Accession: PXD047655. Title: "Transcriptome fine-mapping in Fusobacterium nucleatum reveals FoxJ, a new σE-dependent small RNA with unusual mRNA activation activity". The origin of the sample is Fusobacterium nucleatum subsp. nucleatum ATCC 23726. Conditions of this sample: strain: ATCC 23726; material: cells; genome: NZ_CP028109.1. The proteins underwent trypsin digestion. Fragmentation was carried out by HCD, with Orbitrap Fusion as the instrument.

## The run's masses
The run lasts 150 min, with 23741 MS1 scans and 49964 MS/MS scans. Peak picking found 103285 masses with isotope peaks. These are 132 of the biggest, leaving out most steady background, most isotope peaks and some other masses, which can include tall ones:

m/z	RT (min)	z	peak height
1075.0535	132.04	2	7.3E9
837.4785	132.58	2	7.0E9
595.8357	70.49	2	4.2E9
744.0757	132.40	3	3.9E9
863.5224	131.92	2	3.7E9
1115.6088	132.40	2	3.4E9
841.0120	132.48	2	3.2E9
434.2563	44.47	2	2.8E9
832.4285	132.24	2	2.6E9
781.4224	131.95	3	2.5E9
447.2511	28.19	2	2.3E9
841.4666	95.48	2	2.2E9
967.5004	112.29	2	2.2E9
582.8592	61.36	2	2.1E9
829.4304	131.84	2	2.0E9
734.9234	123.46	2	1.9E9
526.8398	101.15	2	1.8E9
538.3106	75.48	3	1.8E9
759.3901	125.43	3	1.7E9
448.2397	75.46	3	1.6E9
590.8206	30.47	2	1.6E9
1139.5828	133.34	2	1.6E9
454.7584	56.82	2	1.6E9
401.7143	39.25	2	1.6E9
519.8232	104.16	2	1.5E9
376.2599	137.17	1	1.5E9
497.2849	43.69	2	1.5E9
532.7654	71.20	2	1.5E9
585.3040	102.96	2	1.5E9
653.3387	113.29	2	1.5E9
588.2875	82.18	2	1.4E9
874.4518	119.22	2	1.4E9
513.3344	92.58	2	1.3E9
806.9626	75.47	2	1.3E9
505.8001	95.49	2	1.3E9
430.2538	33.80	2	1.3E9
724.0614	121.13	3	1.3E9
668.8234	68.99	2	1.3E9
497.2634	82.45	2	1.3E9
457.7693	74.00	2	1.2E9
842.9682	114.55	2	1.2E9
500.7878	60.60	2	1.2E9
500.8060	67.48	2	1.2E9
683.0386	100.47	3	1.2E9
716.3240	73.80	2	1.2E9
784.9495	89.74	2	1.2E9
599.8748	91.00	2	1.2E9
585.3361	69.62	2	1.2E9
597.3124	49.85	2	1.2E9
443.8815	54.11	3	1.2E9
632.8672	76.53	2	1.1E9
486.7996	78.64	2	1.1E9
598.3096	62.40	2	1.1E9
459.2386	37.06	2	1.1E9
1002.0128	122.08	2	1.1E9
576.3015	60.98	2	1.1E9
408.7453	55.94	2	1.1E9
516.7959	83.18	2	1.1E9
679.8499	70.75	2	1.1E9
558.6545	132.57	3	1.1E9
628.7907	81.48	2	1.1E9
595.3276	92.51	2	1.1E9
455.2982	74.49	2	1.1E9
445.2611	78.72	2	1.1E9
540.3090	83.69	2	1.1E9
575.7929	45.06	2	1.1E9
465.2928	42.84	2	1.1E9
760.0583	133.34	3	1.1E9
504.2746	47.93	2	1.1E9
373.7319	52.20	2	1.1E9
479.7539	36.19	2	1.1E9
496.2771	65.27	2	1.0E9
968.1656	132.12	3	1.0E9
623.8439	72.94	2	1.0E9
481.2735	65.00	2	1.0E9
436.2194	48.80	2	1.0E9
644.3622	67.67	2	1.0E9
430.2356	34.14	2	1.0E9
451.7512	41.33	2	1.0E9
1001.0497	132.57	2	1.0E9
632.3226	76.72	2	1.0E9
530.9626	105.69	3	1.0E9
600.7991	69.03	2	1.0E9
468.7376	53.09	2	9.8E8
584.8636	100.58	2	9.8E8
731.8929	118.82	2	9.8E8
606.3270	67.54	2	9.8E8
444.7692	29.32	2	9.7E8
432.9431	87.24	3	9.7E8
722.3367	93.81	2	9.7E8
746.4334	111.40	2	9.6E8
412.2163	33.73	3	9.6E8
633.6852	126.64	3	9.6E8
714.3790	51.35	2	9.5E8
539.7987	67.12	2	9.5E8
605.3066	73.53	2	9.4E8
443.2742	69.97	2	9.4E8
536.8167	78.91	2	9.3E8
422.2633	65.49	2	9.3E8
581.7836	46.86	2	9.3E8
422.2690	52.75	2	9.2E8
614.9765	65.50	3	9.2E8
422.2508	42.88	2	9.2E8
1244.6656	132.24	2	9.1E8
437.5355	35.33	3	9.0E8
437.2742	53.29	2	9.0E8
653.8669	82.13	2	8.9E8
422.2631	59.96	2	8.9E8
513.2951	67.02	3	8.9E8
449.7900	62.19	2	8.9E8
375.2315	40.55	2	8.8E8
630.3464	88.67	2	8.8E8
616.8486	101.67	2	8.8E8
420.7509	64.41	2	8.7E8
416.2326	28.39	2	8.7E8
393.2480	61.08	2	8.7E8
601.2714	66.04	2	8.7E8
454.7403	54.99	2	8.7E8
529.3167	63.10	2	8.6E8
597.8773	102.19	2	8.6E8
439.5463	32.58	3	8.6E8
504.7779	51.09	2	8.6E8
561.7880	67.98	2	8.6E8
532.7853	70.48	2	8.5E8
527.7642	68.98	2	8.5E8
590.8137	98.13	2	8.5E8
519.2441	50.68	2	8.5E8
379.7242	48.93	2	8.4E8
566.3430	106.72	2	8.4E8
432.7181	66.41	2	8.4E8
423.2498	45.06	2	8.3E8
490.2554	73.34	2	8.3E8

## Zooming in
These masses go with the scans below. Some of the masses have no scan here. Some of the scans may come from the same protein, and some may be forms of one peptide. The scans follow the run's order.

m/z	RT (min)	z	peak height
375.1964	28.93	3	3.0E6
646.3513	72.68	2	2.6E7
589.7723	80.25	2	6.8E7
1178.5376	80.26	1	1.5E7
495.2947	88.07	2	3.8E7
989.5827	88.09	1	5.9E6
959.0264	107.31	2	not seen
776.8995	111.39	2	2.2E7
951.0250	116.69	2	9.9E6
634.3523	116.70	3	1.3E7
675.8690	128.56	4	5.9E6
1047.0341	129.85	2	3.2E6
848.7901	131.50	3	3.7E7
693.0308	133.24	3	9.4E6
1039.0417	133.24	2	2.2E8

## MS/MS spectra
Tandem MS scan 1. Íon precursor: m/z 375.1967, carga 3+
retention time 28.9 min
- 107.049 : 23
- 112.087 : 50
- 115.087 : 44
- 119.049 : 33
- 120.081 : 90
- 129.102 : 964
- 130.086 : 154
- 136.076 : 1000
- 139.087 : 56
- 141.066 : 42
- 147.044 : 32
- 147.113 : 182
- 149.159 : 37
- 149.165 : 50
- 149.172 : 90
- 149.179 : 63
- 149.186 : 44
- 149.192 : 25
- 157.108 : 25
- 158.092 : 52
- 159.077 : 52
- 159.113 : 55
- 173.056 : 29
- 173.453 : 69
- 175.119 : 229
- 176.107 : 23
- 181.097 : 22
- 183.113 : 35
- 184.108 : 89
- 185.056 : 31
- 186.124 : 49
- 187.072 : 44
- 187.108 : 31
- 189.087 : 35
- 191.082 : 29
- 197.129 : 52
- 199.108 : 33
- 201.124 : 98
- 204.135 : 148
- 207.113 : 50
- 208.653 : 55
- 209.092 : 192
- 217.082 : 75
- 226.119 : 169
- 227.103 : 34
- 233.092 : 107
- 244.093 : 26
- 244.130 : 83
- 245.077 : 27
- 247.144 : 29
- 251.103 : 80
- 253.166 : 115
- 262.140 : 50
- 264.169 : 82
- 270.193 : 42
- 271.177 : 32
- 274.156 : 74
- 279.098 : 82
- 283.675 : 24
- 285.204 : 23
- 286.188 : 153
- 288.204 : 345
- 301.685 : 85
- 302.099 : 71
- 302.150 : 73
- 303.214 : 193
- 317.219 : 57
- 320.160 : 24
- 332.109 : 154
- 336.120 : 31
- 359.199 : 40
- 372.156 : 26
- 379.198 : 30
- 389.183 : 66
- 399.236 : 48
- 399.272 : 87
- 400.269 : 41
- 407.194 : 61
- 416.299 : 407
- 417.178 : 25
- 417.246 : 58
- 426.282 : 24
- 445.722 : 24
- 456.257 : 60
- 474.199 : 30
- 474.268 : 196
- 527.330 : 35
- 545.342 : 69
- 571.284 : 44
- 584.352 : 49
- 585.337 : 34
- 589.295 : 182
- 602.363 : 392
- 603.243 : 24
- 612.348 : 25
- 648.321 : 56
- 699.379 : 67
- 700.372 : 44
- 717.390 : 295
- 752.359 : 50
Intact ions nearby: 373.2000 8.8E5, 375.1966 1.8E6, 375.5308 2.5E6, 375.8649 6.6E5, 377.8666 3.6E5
Match: DKYN(+0.98)GEIRK (99%)
Explained peaks:
* 136.076 = imm Y
* 129.102 = y1-H2O
* 416.299 = y3
* 602.363 = y5
* 717.390 = y6
* 303.214 = y2
* 147.113 = y1
* 226.119 = b2-H2O
* 130.086 = y1-NH3
* 286.188 = y2-NH3
* 399.272 = y3-NH3
* 301.685 = y5^2+
* 244.130 = b2
* 264.169 = y4-H2O^2+
* 279.098 = YN(+0.98) internal
* 251.103 = YN(+0.98)-CO internal
* 302.099 = N(+0.98)GE internal
* 545.342 = y4
* 699.379 = y6-H2O
* 389.183 = b3-H2O
* 407.194 = b3
* 456.257 = GEIR internal
* 208.653 = y3^2+
* 159.077 = GE-CO internal
* 112.087 = imm R-NH3
* 584.352 = y5-H2O
* 399.236 = EIR internal
* 187.072 = GE internal
* 270.193 = IR internal
* 359.199 = y6^2+
* 527.330 = y4-H2O
* 227.103 = b2-NH3
* 585.337 = y5-NH3
* 336.120 = YN(+0.98)G internal
* 379.198 = a3
* 173.056 = N(+0.98)G internal
* 285.204 = y2-H2O

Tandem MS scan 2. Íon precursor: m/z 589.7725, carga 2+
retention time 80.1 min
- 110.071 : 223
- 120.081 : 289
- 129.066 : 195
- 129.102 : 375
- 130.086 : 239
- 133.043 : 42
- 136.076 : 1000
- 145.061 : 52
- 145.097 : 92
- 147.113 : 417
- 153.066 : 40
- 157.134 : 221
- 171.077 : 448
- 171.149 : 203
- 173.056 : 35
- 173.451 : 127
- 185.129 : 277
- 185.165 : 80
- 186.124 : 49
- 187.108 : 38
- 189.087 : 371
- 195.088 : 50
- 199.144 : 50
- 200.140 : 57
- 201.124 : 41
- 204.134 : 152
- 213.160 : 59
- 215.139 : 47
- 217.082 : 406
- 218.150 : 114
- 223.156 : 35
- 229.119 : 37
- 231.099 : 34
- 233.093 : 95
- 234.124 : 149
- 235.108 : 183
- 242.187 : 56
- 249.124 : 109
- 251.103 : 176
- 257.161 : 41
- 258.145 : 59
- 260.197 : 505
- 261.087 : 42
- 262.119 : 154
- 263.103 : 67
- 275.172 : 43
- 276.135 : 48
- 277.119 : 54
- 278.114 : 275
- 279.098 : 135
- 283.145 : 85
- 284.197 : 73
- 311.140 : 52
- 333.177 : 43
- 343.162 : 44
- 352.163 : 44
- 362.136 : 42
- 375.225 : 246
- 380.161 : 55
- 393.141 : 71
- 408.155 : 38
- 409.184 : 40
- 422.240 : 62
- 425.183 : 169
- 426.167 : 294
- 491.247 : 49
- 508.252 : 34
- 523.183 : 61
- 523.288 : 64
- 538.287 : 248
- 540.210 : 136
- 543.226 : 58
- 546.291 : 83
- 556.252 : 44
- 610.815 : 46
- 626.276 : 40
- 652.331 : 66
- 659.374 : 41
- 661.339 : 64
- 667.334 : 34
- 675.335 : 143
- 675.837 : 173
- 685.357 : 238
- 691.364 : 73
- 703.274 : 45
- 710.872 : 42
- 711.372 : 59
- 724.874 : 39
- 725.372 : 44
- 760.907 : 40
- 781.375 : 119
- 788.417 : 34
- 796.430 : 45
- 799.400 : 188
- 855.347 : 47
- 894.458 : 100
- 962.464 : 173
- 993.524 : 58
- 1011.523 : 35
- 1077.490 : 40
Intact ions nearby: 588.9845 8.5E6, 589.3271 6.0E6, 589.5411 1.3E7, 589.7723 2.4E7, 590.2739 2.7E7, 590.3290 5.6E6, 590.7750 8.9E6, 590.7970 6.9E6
Match: TDYNFYDLK (99%)
Explained peaks:
* 136.076 = imm Y
* 260.197 = y2
* 147.113 = y1
* 217.082 = b2
* 129.102 = y1-H2O
* 189.087 = a2
* 426.167 = FYD internal
* 120.081 = imm F
* 538.287 = y4
* 375.225 = y3
* 130.086 = y1-NH3
* 685.357 = y5
* 799.400 = y6
* 962.464 = y7
* 425.183 = YNF internal
* 540.210 = DYNF internal
* 393.141 = DYN internal
* 242.187 = y2-H2O
* 362.136 = b3-H2O
* 1077.490 = y8

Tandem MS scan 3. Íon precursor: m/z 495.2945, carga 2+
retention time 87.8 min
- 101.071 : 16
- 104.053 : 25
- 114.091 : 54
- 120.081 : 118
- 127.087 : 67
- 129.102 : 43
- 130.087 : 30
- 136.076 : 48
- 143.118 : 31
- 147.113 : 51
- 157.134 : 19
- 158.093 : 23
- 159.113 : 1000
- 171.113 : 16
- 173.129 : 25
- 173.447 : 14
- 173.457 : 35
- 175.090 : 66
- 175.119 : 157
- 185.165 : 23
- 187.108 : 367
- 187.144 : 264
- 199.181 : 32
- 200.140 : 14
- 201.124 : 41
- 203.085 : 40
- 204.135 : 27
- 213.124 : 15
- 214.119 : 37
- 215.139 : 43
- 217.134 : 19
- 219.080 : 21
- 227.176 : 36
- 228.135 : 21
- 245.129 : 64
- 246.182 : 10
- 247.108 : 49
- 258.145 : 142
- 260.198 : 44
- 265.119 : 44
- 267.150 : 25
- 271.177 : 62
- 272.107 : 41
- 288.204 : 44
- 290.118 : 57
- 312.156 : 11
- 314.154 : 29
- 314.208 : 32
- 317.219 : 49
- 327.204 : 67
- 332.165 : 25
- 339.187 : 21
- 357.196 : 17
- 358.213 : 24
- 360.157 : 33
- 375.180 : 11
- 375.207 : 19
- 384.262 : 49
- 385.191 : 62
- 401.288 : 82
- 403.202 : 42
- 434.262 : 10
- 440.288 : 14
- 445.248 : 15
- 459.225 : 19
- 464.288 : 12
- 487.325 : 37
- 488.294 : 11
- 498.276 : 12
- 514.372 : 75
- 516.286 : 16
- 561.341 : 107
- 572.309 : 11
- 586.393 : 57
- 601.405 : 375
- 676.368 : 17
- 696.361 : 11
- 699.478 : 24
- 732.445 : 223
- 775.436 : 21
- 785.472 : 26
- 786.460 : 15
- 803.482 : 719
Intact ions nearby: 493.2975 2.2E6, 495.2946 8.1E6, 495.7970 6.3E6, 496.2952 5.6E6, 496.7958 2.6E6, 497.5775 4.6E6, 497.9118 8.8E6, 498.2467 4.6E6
Match: SVAMSIILR (99%)
Explained peaks:
* 159.113 = a2
* 803.482 = y7
* 601.405 = y5
* 187.108 = b2
* 732.445 = y6
* 175.119 = y1
* 258.145 = b3
* 401.288 = y3
* 514.372 = y4
* 175.090 = AM-CO internal
* 271.177 = y2-NH3
* 290.118 = AMS internal
* 384.262 = y3-NH3
* 288.204 = y2
* 403.202 = AMSI internal
* 272.107 = AMS-H2O internal
* 201.124 = SI internal
* 203.085 = AM internal
* 227.176 = II internal
* 199.181 = II-CO internal
* 314.208 = SII internal
* 143.118 = VA-CO internal
* 314.154 = MSI-H2O internal
* 785.472 = y7-H2O
* 332.165 = MSI internal
* 173.129 = SI-CO internal
* 104.053 = imm M
* 358.213 = y6-NH3^2+
* 158.093 = y1-NH3
* 219.080 = MS internal
* 171.113 = VA internal
* 445.248 = MSII internal
* 786.460 = y7-NH3

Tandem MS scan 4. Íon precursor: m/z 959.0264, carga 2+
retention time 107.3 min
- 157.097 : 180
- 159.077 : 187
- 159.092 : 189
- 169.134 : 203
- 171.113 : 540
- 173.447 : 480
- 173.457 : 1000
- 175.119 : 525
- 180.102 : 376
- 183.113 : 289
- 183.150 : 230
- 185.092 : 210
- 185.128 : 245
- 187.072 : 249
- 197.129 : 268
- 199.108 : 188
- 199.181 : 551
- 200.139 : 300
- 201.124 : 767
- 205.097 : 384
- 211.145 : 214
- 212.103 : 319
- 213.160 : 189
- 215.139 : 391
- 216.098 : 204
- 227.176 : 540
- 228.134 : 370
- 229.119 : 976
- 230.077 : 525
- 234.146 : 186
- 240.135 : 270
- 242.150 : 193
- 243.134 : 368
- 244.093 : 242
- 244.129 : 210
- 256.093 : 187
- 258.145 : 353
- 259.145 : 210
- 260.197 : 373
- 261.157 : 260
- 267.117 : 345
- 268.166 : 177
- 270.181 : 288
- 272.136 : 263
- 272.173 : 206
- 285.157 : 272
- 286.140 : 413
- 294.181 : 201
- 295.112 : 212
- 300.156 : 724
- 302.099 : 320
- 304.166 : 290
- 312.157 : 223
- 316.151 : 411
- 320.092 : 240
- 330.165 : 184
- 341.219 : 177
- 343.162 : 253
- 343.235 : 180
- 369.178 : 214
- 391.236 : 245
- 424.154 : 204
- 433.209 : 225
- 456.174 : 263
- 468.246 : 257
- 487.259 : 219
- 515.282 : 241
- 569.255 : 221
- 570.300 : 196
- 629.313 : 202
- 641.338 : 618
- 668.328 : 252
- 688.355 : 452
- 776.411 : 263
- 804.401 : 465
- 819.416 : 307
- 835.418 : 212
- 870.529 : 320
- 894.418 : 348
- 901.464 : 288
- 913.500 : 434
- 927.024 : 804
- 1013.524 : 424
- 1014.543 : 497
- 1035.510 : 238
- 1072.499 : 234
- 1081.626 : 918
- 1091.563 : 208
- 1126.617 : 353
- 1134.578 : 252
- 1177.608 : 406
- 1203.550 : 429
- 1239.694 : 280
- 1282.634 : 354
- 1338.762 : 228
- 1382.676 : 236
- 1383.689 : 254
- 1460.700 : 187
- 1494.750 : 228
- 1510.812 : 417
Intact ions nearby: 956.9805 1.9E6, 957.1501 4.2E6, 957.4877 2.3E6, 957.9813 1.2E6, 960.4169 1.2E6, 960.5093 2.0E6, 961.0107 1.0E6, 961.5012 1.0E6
Match: DLAITLDRDILVGDM(+15.99)IK (90%)
Explained peaks:
* 229.119 = b2
* 927.024 = p-CH4SO^2+
* 201.124 = a2
* 300.156 = b3
* 1013.524 = b9
* 1510.812 = b14
* 260.197 = y2
* 1126.617 = b10
* 1239.694 = b11
* 515.282 = y5-CH4SO
* 1338.762 = b12
* 343.235 = y3-CH4SO

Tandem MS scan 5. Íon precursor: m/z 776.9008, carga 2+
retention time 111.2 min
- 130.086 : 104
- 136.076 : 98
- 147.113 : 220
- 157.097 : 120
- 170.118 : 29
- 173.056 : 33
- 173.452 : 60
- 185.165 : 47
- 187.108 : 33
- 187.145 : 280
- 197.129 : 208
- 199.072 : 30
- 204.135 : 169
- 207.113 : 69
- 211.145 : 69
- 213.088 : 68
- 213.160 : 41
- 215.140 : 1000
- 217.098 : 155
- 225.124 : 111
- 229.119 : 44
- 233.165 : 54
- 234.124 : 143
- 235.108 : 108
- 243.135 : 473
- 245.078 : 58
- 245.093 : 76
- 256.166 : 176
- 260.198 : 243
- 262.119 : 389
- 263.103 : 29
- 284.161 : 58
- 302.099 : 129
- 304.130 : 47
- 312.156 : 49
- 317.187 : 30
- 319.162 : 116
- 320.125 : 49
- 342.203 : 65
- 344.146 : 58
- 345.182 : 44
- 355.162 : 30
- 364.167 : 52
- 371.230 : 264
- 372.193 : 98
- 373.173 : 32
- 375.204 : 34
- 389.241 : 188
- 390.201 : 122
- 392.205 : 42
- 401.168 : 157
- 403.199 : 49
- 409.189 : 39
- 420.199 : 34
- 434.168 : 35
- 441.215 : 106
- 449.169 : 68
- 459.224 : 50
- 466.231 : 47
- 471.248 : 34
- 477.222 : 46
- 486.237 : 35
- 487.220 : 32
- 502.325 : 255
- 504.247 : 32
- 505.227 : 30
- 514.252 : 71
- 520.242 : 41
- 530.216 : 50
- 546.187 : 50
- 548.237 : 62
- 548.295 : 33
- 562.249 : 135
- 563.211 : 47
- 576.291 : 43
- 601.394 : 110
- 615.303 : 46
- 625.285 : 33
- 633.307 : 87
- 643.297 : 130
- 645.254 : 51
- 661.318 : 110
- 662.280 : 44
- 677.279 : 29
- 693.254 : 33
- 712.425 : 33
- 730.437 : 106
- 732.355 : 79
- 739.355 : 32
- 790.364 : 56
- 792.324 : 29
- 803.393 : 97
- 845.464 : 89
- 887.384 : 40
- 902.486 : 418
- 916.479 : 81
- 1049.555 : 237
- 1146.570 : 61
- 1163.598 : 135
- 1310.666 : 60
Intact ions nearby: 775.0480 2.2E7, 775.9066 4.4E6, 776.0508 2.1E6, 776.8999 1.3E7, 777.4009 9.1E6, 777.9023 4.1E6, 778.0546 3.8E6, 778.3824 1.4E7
Match: ELFNFGDEVIEIK (50%) or EIFNFGDEVIEIK (50%)
Explained peaks, assuming the first:
* 215.140 = a2
* 243.135 = b2
* 902.486 = y8
* 262.119 = FN internal
* 371.230 = y3-H2O
* 502.325 = y4
* 260.198 = y2
* 1049.555 = y9
* 147.113 = y1
* 389.241 = y3
* 401.168 = GDEV internal
* 234.124 = FN-CO internal
* 1163.598 = y10
* 302.099 = GDE internal
* 390.201 = b3
* 225.124 = b2-H2O
* 601.394 = y5
* 730.437 = y6
* 130.086 = y1-NH3
* 372.193 = b3-H2O
* 845.464 = y7
* 633.307 = b5-H2O
* 449.169 = FGDE internal
* 342.203 = EVI internal
* 1146.570 = y10-NH3
* 1310.666 = y11
* 344.146 = DEV internal
* 245.078 = DE internal
* 320.125 = FGD internal
* 185.165 = VI-CO internal
* 229.119 = EV internal
* 213.160 = VI internal
* 409.189 = FNF internal
* 486.237 = b4-H2O
* 434.168 = NFGD internal
* 375.204 = LFN internal
* 471.248 = EVIE internal
* 712.425 = y6-H2O
* 173.056 = GD internal
* 504.247 = b4
* 487.220 = b4-NH3

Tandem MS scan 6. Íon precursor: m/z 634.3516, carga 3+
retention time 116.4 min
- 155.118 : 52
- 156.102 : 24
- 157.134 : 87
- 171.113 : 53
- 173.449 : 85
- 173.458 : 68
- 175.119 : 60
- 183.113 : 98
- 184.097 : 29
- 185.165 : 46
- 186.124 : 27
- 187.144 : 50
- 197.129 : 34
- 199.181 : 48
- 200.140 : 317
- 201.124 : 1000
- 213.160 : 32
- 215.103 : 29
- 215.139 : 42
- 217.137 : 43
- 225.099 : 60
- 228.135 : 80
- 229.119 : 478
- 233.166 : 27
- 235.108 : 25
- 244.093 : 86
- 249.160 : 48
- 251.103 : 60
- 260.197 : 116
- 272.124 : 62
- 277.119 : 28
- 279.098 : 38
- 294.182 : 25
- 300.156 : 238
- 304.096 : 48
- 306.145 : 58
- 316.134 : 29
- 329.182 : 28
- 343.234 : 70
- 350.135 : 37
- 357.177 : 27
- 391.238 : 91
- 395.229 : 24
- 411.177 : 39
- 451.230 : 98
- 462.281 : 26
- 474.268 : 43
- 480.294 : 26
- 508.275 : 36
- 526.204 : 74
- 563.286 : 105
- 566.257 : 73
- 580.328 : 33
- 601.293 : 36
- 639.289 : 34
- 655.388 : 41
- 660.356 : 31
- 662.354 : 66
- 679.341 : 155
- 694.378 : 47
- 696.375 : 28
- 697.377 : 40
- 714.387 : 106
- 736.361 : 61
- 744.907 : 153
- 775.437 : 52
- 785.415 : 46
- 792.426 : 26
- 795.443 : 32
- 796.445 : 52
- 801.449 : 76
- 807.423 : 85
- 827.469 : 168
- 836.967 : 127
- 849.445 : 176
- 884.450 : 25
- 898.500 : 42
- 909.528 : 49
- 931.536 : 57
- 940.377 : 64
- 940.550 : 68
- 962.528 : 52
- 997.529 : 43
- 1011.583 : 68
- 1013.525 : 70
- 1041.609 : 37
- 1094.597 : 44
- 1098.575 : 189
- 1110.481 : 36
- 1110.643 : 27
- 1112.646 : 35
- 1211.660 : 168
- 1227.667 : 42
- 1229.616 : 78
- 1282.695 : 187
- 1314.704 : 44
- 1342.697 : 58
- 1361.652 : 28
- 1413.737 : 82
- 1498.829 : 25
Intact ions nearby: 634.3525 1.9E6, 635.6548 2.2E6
Relative to scan 4, this peptide measures about 16.01 Da lighter. The peaks in common include that scan's b2, b3, b9 and y2.
Match: DLAITLDRDILVGDMIK (99%)
Explained peaks:
* 201.124 = a2
* 229.119 = b2
* 300.156 = b3
* 744.907 = y13^2+
* 836.967 = y15^2+
* 260.197 = y2
* 563.286 = y5
* 391.238 = y3
* 801.449 = y14^2+
* 1013.525 = b9
* 662.354 = y6
* 272.124 = VGD internal
* 775.437 = y7
* 304.096 = GDM internal
* 694.378 = y12^2+
* 898.500 = b8
* 580.328 = y10^2+
* 395.229 = b4-H2O

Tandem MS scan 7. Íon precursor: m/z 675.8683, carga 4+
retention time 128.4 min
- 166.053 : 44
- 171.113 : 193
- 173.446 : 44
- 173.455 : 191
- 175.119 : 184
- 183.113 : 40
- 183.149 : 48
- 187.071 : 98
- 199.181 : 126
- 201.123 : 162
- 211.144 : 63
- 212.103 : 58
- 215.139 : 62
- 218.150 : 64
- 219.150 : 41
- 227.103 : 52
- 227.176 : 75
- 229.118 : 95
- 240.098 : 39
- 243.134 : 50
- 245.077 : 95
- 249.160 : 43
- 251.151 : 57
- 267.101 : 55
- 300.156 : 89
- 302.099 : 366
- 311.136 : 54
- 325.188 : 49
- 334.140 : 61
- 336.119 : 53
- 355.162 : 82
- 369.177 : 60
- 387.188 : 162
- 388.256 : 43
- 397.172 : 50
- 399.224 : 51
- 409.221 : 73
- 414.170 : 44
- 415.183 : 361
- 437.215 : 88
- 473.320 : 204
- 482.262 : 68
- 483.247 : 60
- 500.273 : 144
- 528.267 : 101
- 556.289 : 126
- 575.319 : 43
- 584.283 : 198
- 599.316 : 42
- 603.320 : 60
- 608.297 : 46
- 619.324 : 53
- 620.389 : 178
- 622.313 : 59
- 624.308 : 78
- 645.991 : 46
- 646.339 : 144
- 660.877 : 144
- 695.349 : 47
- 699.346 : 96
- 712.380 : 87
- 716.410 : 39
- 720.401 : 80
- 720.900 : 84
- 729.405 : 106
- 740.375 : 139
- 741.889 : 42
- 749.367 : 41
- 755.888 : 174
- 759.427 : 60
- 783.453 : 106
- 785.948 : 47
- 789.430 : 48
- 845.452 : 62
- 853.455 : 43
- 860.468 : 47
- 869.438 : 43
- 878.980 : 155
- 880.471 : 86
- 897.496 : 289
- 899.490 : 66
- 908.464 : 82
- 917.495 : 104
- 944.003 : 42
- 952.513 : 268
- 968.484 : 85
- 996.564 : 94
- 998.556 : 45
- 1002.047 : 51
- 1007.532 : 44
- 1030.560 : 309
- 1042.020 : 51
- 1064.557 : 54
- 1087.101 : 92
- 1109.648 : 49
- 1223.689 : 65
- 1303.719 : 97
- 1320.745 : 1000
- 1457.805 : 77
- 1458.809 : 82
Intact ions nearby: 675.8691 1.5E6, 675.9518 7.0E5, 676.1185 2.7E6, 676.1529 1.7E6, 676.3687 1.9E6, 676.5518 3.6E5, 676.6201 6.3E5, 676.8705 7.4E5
Match: IGEDIIGVFGELHPNLVNYFGIKR (99%)
Explained peaks:
* 1320.745 = y11
* 302.099 = GED internal
* 415.183 = b4
* 1030.560 = y18^2+
* 897.496 = y7
* 952.513 = y16^2+
* 473.320 = y4
* 171.113 = b2
* 175.119 = y1
* 620.389 = y5
* 201.123 = DI-CO internal
* 387.188 = a4
* 878.980 = y15^2+
* 500.273 = a5
* 660.877 = y11^2+
* 199.181 = II-CO internal
* 729.405 = y12^2+
* 783.453 = y6
* 528.267 = b5
* 187.071 = GE internal
* 1303.719 = y11-NH3
* 229.118 = DI internal
* 245.077 = ED internal
* 996.564 = y8
* 1087.101 = y19^2+
* 300.156 = b3
* 437.215 = GELH internal
* 880.471 = y7-NH3
* 1458.809 = y12 M+1
* 1457.805 = y12
* 227.176 = II internal
* 1223.689 = y10
* 215.139 = EL-CO internal
* 334.140 = FGE internal
* 212.103 = PN internal
* 251.151 = LH internal
* 1002.047 = y17^2+
* 399.224 = DIIG internal
* 243.134 = EL internal
* 397.172 = b4-H2O
* 1109.648 = y9
* 325.188 = PNL internal
* 785.948 = y13^2+
* 944.003 = y16-NH3^2+
Probable co-eluting peptide: GFREILEGKHDDIPEQAFLYVGTIEEAVAK (5+), giving y2 218.150, y4 388.256, y6 646.339, b6 716.410, y7 759.427, b7 845.452, y8 860.468, y9 917.495

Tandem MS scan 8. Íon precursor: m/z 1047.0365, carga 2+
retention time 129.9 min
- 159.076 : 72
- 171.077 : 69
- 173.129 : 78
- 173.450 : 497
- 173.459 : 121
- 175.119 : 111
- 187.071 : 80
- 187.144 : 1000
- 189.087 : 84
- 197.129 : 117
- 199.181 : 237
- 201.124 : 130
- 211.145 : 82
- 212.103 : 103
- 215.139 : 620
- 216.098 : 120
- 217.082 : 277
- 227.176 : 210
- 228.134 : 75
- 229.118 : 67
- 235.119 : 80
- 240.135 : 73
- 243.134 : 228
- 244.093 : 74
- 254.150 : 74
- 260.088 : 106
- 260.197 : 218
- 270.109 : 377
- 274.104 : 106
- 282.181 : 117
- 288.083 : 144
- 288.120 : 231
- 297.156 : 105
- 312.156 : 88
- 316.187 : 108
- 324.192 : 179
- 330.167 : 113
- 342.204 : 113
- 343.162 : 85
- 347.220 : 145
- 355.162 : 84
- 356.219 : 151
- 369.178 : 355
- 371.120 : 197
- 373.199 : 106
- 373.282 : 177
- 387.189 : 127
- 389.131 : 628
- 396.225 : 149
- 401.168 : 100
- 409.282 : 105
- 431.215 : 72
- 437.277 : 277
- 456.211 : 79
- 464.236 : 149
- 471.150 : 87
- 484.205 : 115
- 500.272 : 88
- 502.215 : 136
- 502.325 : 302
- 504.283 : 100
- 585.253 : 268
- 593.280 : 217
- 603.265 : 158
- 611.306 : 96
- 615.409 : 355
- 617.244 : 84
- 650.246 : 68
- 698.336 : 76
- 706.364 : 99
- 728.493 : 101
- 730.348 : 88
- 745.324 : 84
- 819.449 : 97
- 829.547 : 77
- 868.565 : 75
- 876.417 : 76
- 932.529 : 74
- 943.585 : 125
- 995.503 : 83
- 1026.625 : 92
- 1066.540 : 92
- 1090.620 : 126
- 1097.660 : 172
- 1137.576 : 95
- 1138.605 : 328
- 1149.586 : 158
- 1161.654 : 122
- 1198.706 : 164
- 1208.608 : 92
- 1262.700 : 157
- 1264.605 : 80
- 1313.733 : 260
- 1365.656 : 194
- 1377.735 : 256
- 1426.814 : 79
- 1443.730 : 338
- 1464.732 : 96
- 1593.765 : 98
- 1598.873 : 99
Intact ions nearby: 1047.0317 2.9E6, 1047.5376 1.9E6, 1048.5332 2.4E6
Match: TLTDGDIDTAM(+15.99)NTILELIK (99%)
Explained peaks:
* 187.144 = a2
* 389.131 = TDGD internal
* 215.139 = b2
* 270.109 = DTA-H2O internal
* 615.409 = y5
* 502.325 = y4
* 585.253 = b6-H2O
* 1313.733 = y12-CH4SO
* 1377.735 = y12
* 288.120 = DTA internal
* 260.197 = y2
* 373.282 = y3
* 1097.660 = y10-CH4SO
* 1198.706 = y11-CH4SO
* 603.265 = b6
* 1262.700 = y11
* 356.219 = ILE internal
* 288.083 = DGD internal
* 387.189 = LTDG internal
* 1090.620 = y9
* 943.585 = y8
* 1161.654 = y10
* 197.129 = b2-H2O
* 330.167 = LTD internal
* 316.187 = b3
* 274.104 = TDG internal
* 728.493 = y6
* 401.168 = DGDI internal
* 1598.873 = y15-CH4SO
* 1026.625 = y9-CH4SO
* 312.156 = LTD-H2O internal
* 1426.814 = y13-CH4SO
* 829.547 = y7
* 698.336 = b7-H2O
* 431.215 = b4

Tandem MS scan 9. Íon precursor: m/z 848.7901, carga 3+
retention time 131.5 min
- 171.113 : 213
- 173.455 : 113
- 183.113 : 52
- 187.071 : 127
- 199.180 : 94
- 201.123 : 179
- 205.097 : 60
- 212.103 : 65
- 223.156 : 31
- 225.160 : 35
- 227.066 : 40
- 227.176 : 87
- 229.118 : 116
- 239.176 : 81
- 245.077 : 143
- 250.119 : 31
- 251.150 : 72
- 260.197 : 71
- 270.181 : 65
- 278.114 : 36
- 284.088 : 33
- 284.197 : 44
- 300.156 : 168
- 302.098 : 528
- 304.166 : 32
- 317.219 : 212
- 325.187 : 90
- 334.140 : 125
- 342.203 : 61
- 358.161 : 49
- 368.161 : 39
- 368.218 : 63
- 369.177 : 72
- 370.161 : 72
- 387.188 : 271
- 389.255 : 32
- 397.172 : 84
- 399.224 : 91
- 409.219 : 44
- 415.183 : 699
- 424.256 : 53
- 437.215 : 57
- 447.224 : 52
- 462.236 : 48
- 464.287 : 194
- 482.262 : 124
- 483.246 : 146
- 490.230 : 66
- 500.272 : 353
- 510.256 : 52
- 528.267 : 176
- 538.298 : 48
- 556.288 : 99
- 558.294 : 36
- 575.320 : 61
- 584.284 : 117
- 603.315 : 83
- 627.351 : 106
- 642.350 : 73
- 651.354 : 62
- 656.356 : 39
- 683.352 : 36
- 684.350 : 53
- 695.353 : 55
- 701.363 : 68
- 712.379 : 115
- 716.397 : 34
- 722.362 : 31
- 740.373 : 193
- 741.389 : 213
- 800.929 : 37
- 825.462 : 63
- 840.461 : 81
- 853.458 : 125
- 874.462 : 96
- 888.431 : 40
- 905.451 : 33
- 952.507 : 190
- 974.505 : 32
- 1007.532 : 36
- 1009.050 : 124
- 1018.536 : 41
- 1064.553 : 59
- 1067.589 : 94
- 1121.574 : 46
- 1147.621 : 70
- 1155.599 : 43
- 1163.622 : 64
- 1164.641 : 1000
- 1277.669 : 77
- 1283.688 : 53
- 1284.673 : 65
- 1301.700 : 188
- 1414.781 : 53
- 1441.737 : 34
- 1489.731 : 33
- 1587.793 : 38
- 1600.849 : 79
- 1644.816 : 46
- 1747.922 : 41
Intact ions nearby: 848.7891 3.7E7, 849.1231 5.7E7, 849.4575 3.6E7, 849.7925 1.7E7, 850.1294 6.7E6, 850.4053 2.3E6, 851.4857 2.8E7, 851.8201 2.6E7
Relative to scan 7, this peptide measures about 156.10 Da lighter. Shared peaks include that scan's b2, b3, b4 and b5. Moved by the same mass: that scan's y4 to 317.219 (y3 here), y5 to 464.287 (y4 here), y6 to 627.351 (y5 here), y7 to 741.389 (y6 here), y8 to 840.461 (y7 here).
Match: IGEDIIGVFGELHPNLVNYFGIK (99%)
Explained peaks:
* 1164.641 = y10
* 415.183 = b4
* 302.098 = GED internal
* 500.272 = a5
* 387.188 = a4
* 171.113 = b2
* 741.389 = y6
* 317.219 = y3
* 464.287 = y4
* 952.507 = y17^2+
* 1301.700 = y11
* 201.123 = DI-CO internal
* 528.267 = b5
* 300.156 = b3
* 245.077 = ED internal
* 187.071 = GE internal
* 334.140 = FGE internal
* 1009.050 = y18^2+
* 229.118 = DI internal
* 627.351 = y5
* 874.462 = y15^2+
* 1067.589 = y9
* 199.180 = II-CO internal
* 399.224 = DIIG internal
* 325.187 = PNL internal
* 227.176 = II internal
* 397.172 = b4-H2O
* 840.461 = y7
* 1600.849 = y14
* 251.150 = LH internal
* 260.197 = y2
* 1147.621 = y10-NH3
* 701.363 = PNLVNY internal
* 270.181 = IGV internal
* 1284.673 = y11-NH3
* 212.103 = PN internal
* 651.354 = y11^2+
* 342.203 = DII internal
* 205.097 = FG internal
* 437.215 = GELH internal
* 424.256 = PNLV internal
* 1414.781 = y12
* 510.256 = b5-H2O
* 447.224 = FGEL internal
* 358.161 = EDI internal
* 538.298 = PNLVN internal
* 284.197 = IIG internal
* 1747.922 = y15
* 227.066 = ED-H2O internal
* 368.161 = YFG internal
* 800.929 = y14^2+
* 278.114 = NY internal
* 284.088 = GED-H2O internal
* 304.166 = GVF internal
* 250.119 = NY-CO internal
* 223.156 = LH-CO internal

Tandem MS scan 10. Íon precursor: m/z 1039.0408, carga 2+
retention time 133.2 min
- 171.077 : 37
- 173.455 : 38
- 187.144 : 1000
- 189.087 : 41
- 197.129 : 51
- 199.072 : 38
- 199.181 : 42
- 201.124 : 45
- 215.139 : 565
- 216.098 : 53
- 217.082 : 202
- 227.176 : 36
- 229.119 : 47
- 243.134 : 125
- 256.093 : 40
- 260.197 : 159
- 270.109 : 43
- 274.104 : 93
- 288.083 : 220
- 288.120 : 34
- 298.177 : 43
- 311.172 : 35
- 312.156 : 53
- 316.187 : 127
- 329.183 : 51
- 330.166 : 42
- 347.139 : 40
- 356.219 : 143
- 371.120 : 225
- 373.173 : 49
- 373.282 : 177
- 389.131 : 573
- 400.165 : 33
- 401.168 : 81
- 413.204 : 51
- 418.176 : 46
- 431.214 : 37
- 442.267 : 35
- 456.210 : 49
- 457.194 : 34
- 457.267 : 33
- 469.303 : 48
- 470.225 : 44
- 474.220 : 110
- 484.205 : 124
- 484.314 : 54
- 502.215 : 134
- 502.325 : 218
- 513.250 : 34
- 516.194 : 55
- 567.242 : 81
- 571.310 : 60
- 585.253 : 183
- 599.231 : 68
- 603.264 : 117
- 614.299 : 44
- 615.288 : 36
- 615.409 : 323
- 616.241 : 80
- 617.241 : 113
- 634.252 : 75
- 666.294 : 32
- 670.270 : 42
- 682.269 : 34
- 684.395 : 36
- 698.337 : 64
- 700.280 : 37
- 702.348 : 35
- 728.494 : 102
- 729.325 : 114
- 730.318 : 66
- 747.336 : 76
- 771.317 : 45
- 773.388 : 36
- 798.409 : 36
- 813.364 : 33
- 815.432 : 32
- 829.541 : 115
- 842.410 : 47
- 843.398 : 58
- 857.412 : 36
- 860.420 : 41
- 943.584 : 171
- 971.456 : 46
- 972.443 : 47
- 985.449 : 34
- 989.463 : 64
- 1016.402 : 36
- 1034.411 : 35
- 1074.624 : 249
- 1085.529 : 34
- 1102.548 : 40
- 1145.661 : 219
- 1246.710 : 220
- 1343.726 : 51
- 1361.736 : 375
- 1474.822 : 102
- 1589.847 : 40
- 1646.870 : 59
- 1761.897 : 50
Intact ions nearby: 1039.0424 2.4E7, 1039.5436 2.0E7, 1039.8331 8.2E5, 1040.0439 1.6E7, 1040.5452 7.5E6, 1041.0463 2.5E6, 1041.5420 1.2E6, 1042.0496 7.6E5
Compared with scan 8, this peptide measures about 15.99 Da lighter. Recurring here: that scan's b6, y2, y3, y4, y5, y6, y7 and y8. Shifted by that mass: scan 8's y9 to 1074.624, y10 to 1145.661, y11 to 1246.710, y12 to 1361.736.
Match: TLTDGDIDTAMNTILELIK (99%)
Explained peaks:
* 187.144 = a2
* 389.131 = TDGD internal
* 215.139 = b2
* 1361.736 = y12
* 615.409 = y5
* 1074.624 = y9
* 288.083 = DGD internal
* 1246.710 = y11
* 1145.661 = y10
* 502.325 = y4
* 217.082 = TD internal
* 585.253 = b6-H2O
* 373.282 = y3
* 943.584 = y8
* 260.197 = y2
* 356.219 = ILE internal
* 316.187 = b3
* 243.134 = LE internal
* 603.264 = b6
* 829.541 = y7
* 1474.822 = y13
* 728.494 = y6
* 274.104 = TDG internal
* 401.168 = DGDI internal
* 698.337 = b7-H2O
* 1646.870 = y15
* 484.314 = y4-H2O
* 216.098 = NT internal
* 312.156 = LTD-H2O internal
* 329.183 = NTI internal
* 413.204 = b4-H2O
* 1343.726 = y12-H2O
* 197.129 = b2-H2O
* 1761.897 = y16
* 469.303 = ILEL internal
* 229.119 = DI internal
* 418.176 = TAMN internal
* 201.124 = DI-CO internal
* 470.225 = b5-H2O
* 298.177 = b3-H2O
* 270.109 = DTA-H2O internal
* 330.166 = LTD internal
* 199.181 = IL-CO internal
* 189.087 = TD-CO internal
* 347.139 = MNT internal
* 1589.847 = y14
* 256.093 = TDG-H2O internal
* 199.072 = TD-H2O internal
* 431.214 = b4
* 227.176 = IL internal
* 311.172 = NTI-H2O internal
* 442.267 = NTIL internal
* 985.449 = b10-H2O
* 288.120 = DTA internal
* 457.267 = TILE internal
* 813.364 = b8-H2O
* 815.432 = y15-NH3^2+

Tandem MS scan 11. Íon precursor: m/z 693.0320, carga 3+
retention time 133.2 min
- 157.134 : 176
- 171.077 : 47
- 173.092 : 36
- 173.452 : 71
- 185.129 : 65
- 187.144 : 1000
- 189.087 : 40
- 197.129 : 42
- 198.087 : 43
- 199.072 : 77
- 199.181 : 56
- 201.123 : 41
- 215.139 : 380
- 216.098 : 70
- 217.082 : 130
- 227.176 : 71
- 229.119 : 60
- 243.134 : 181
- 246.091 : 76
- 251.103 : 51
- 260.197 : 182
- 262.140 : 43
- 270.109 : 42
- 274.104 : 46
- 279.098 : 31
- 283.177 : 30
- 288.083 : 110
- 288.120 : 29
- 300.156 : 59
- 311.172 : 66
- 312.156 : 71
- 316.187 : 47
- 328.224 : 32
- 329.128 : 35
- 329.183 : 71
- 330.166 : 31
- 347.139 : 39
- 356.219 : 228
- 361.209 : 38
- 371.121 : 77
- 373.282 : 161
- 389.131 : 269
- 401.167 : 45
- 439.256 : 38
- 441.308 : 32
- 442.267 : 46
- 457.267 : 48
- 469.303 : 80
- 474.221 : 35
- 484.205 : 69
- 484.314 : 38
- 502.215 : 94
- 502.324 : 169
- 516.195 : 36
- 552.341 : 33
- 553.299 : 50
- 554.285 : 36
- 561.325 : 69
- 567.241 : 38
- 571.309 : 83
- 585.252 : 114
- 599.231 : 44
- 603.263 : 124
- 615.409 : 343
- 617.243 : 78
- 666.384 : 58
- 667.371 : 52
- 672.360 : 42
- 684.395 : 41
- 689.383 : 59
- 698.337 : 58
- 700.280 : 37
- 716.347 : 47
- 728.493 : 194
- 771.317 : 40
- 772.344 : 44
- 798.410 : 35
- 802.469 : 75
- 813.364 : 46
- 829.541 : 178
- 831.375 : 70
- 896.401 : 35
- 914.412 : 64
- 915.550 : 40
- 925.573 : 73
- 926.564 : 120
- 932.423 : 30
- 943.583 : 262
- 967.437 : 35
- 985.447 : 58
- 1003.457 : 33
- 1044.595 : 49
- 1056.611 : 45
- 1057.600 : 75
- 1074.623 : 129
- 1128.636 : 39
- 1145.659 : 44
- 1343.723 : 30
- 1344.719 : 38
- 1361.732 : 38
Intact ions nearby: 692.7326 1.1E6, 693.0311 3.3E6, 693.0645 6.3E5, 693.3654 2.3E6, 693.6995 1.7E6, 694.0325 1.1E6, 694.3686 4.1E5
Same neutral mass as scan 10, at another charge and at about the same time. The peaks in common include that scan's y4, y5, y6, y7, y8, y9, y10 and y12.
Match: TLTDGDIDTAMNTILELIK (99%)
Explained peaks:
* 187.144 = y3^2+
* 215.139 = b2
* 615.409 = y5
* 389.131 = TDGD internal
* 943.583 = y8
* 356.219 = ILE internal
* 728.493 = y6
* 260.197 = y2
* 243.134 = LE internal
* 829.541 = y7
* 502.324 = y4
* 373.282 = y3
* 217.082 = TD internal
* 1074.623 = y9
* 603.263 = b6
* 926.564 = y8-NH3
* 585.252 = b6-H2O
* 288.083 = DGD internal
* 469.303 = ILEL internal
* 199.072 = TD-H2O internal
* 246.091 = MN internal
* 1057.600 = y9-NH3
* 925.573 = y8-H2O
* 329.183 = NTI internal
* 227.176 = IL internal
* 312.156 = LTD-H2O internal
* 216.098 = NT internal
* 831.375 = b8
* 311.172 = NTI-H2O internal
* 914.412 = b9-H2O
* 229.119 = DI internal
* 698.337 = b7-H2O
* 985.447 = b10-H2O
* 199.181 = IL-CO internal
* 457.267 = TILE internal
* 716.347 = b7
* 316.187 = b3
* 274.104 = TDG internal
* 442.267 = NTIL internal
* 813.364 = b8-H2O
* 401.167 = DGDI internal
* 1056.611 = y9-H2O
* 1145.659 = y10
* 198.087 = NT-H2O internal
* 270.109 = DTA-H2O internal
* 197.129 = b2-H2O
* 672.360 = y12-H2O^2+
* 201.123 = DI-CO internal
* 189.087 = TD-CO internal
* 347.139 = MNT internal
* 1128.636 = y10-NH3
* 484.314 = y4-H2O
* 1361.732 = y12
* 1344.719 = y12-NH3
* 173.092 = TA internal
* 329.128 = MNT-H2O internal
* 1003.457 = b10
* 328.224 = TIL internal
* 330.166 = LTD internal
* 932.423 = b9
* 1343.723 = y12-H2O
* 288.120 = DTA internal

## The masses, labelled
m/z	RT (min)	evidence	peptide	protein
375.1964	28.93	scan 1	DKYN(+0.98)GEIRK	pheT
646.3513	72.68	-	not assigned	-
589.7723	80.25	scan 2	TDYNFYDLK	pheT
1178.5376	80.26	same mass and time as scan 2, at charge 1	TDYNFYDLK	pheT
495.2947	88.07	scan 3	SVAMSIILR	pheT
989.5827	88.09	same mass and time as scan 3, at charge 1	SVAMSIILR	pheT
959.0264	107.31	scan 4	DLAITLDRDILVGDM(+15.99)IK	pheT
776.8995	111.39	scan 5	ELFNFGDEVIEIK (I or L uncertain)	pheT
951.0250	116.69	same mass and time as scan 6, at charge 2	DLAITLDRDILVGDMIK	pheT
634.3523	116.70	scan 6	DLAITLDRDILVGDMIK	pheT
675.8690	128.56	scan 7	IGEDIIGVFGELHPNLVNYFGIKR	pheT
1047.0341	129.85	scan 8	TLTDGDIDTAM(+15.99)NTILELIK	pheT
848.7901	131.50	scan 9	IGEDIIGVFGELHPNLVNYFGIK	pheT
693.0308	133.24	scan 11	TLTDGDIDTAMNTILELIK	pheT
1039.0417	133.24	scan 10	TLTDGDIDTAMNTILELIK	pheT

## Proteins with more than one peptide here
- Scans 1, 2, 3, 4, 5, 6, 7, 8, 9, 10 and 11: 8 peptides of Phenylalanine--tRNA ligase beta subunit (pheT, Q8RHB5). These scans cover residues 523-535, 612-620, 655-678, 713-729, 758-766 and 771-798 of its 798 residues.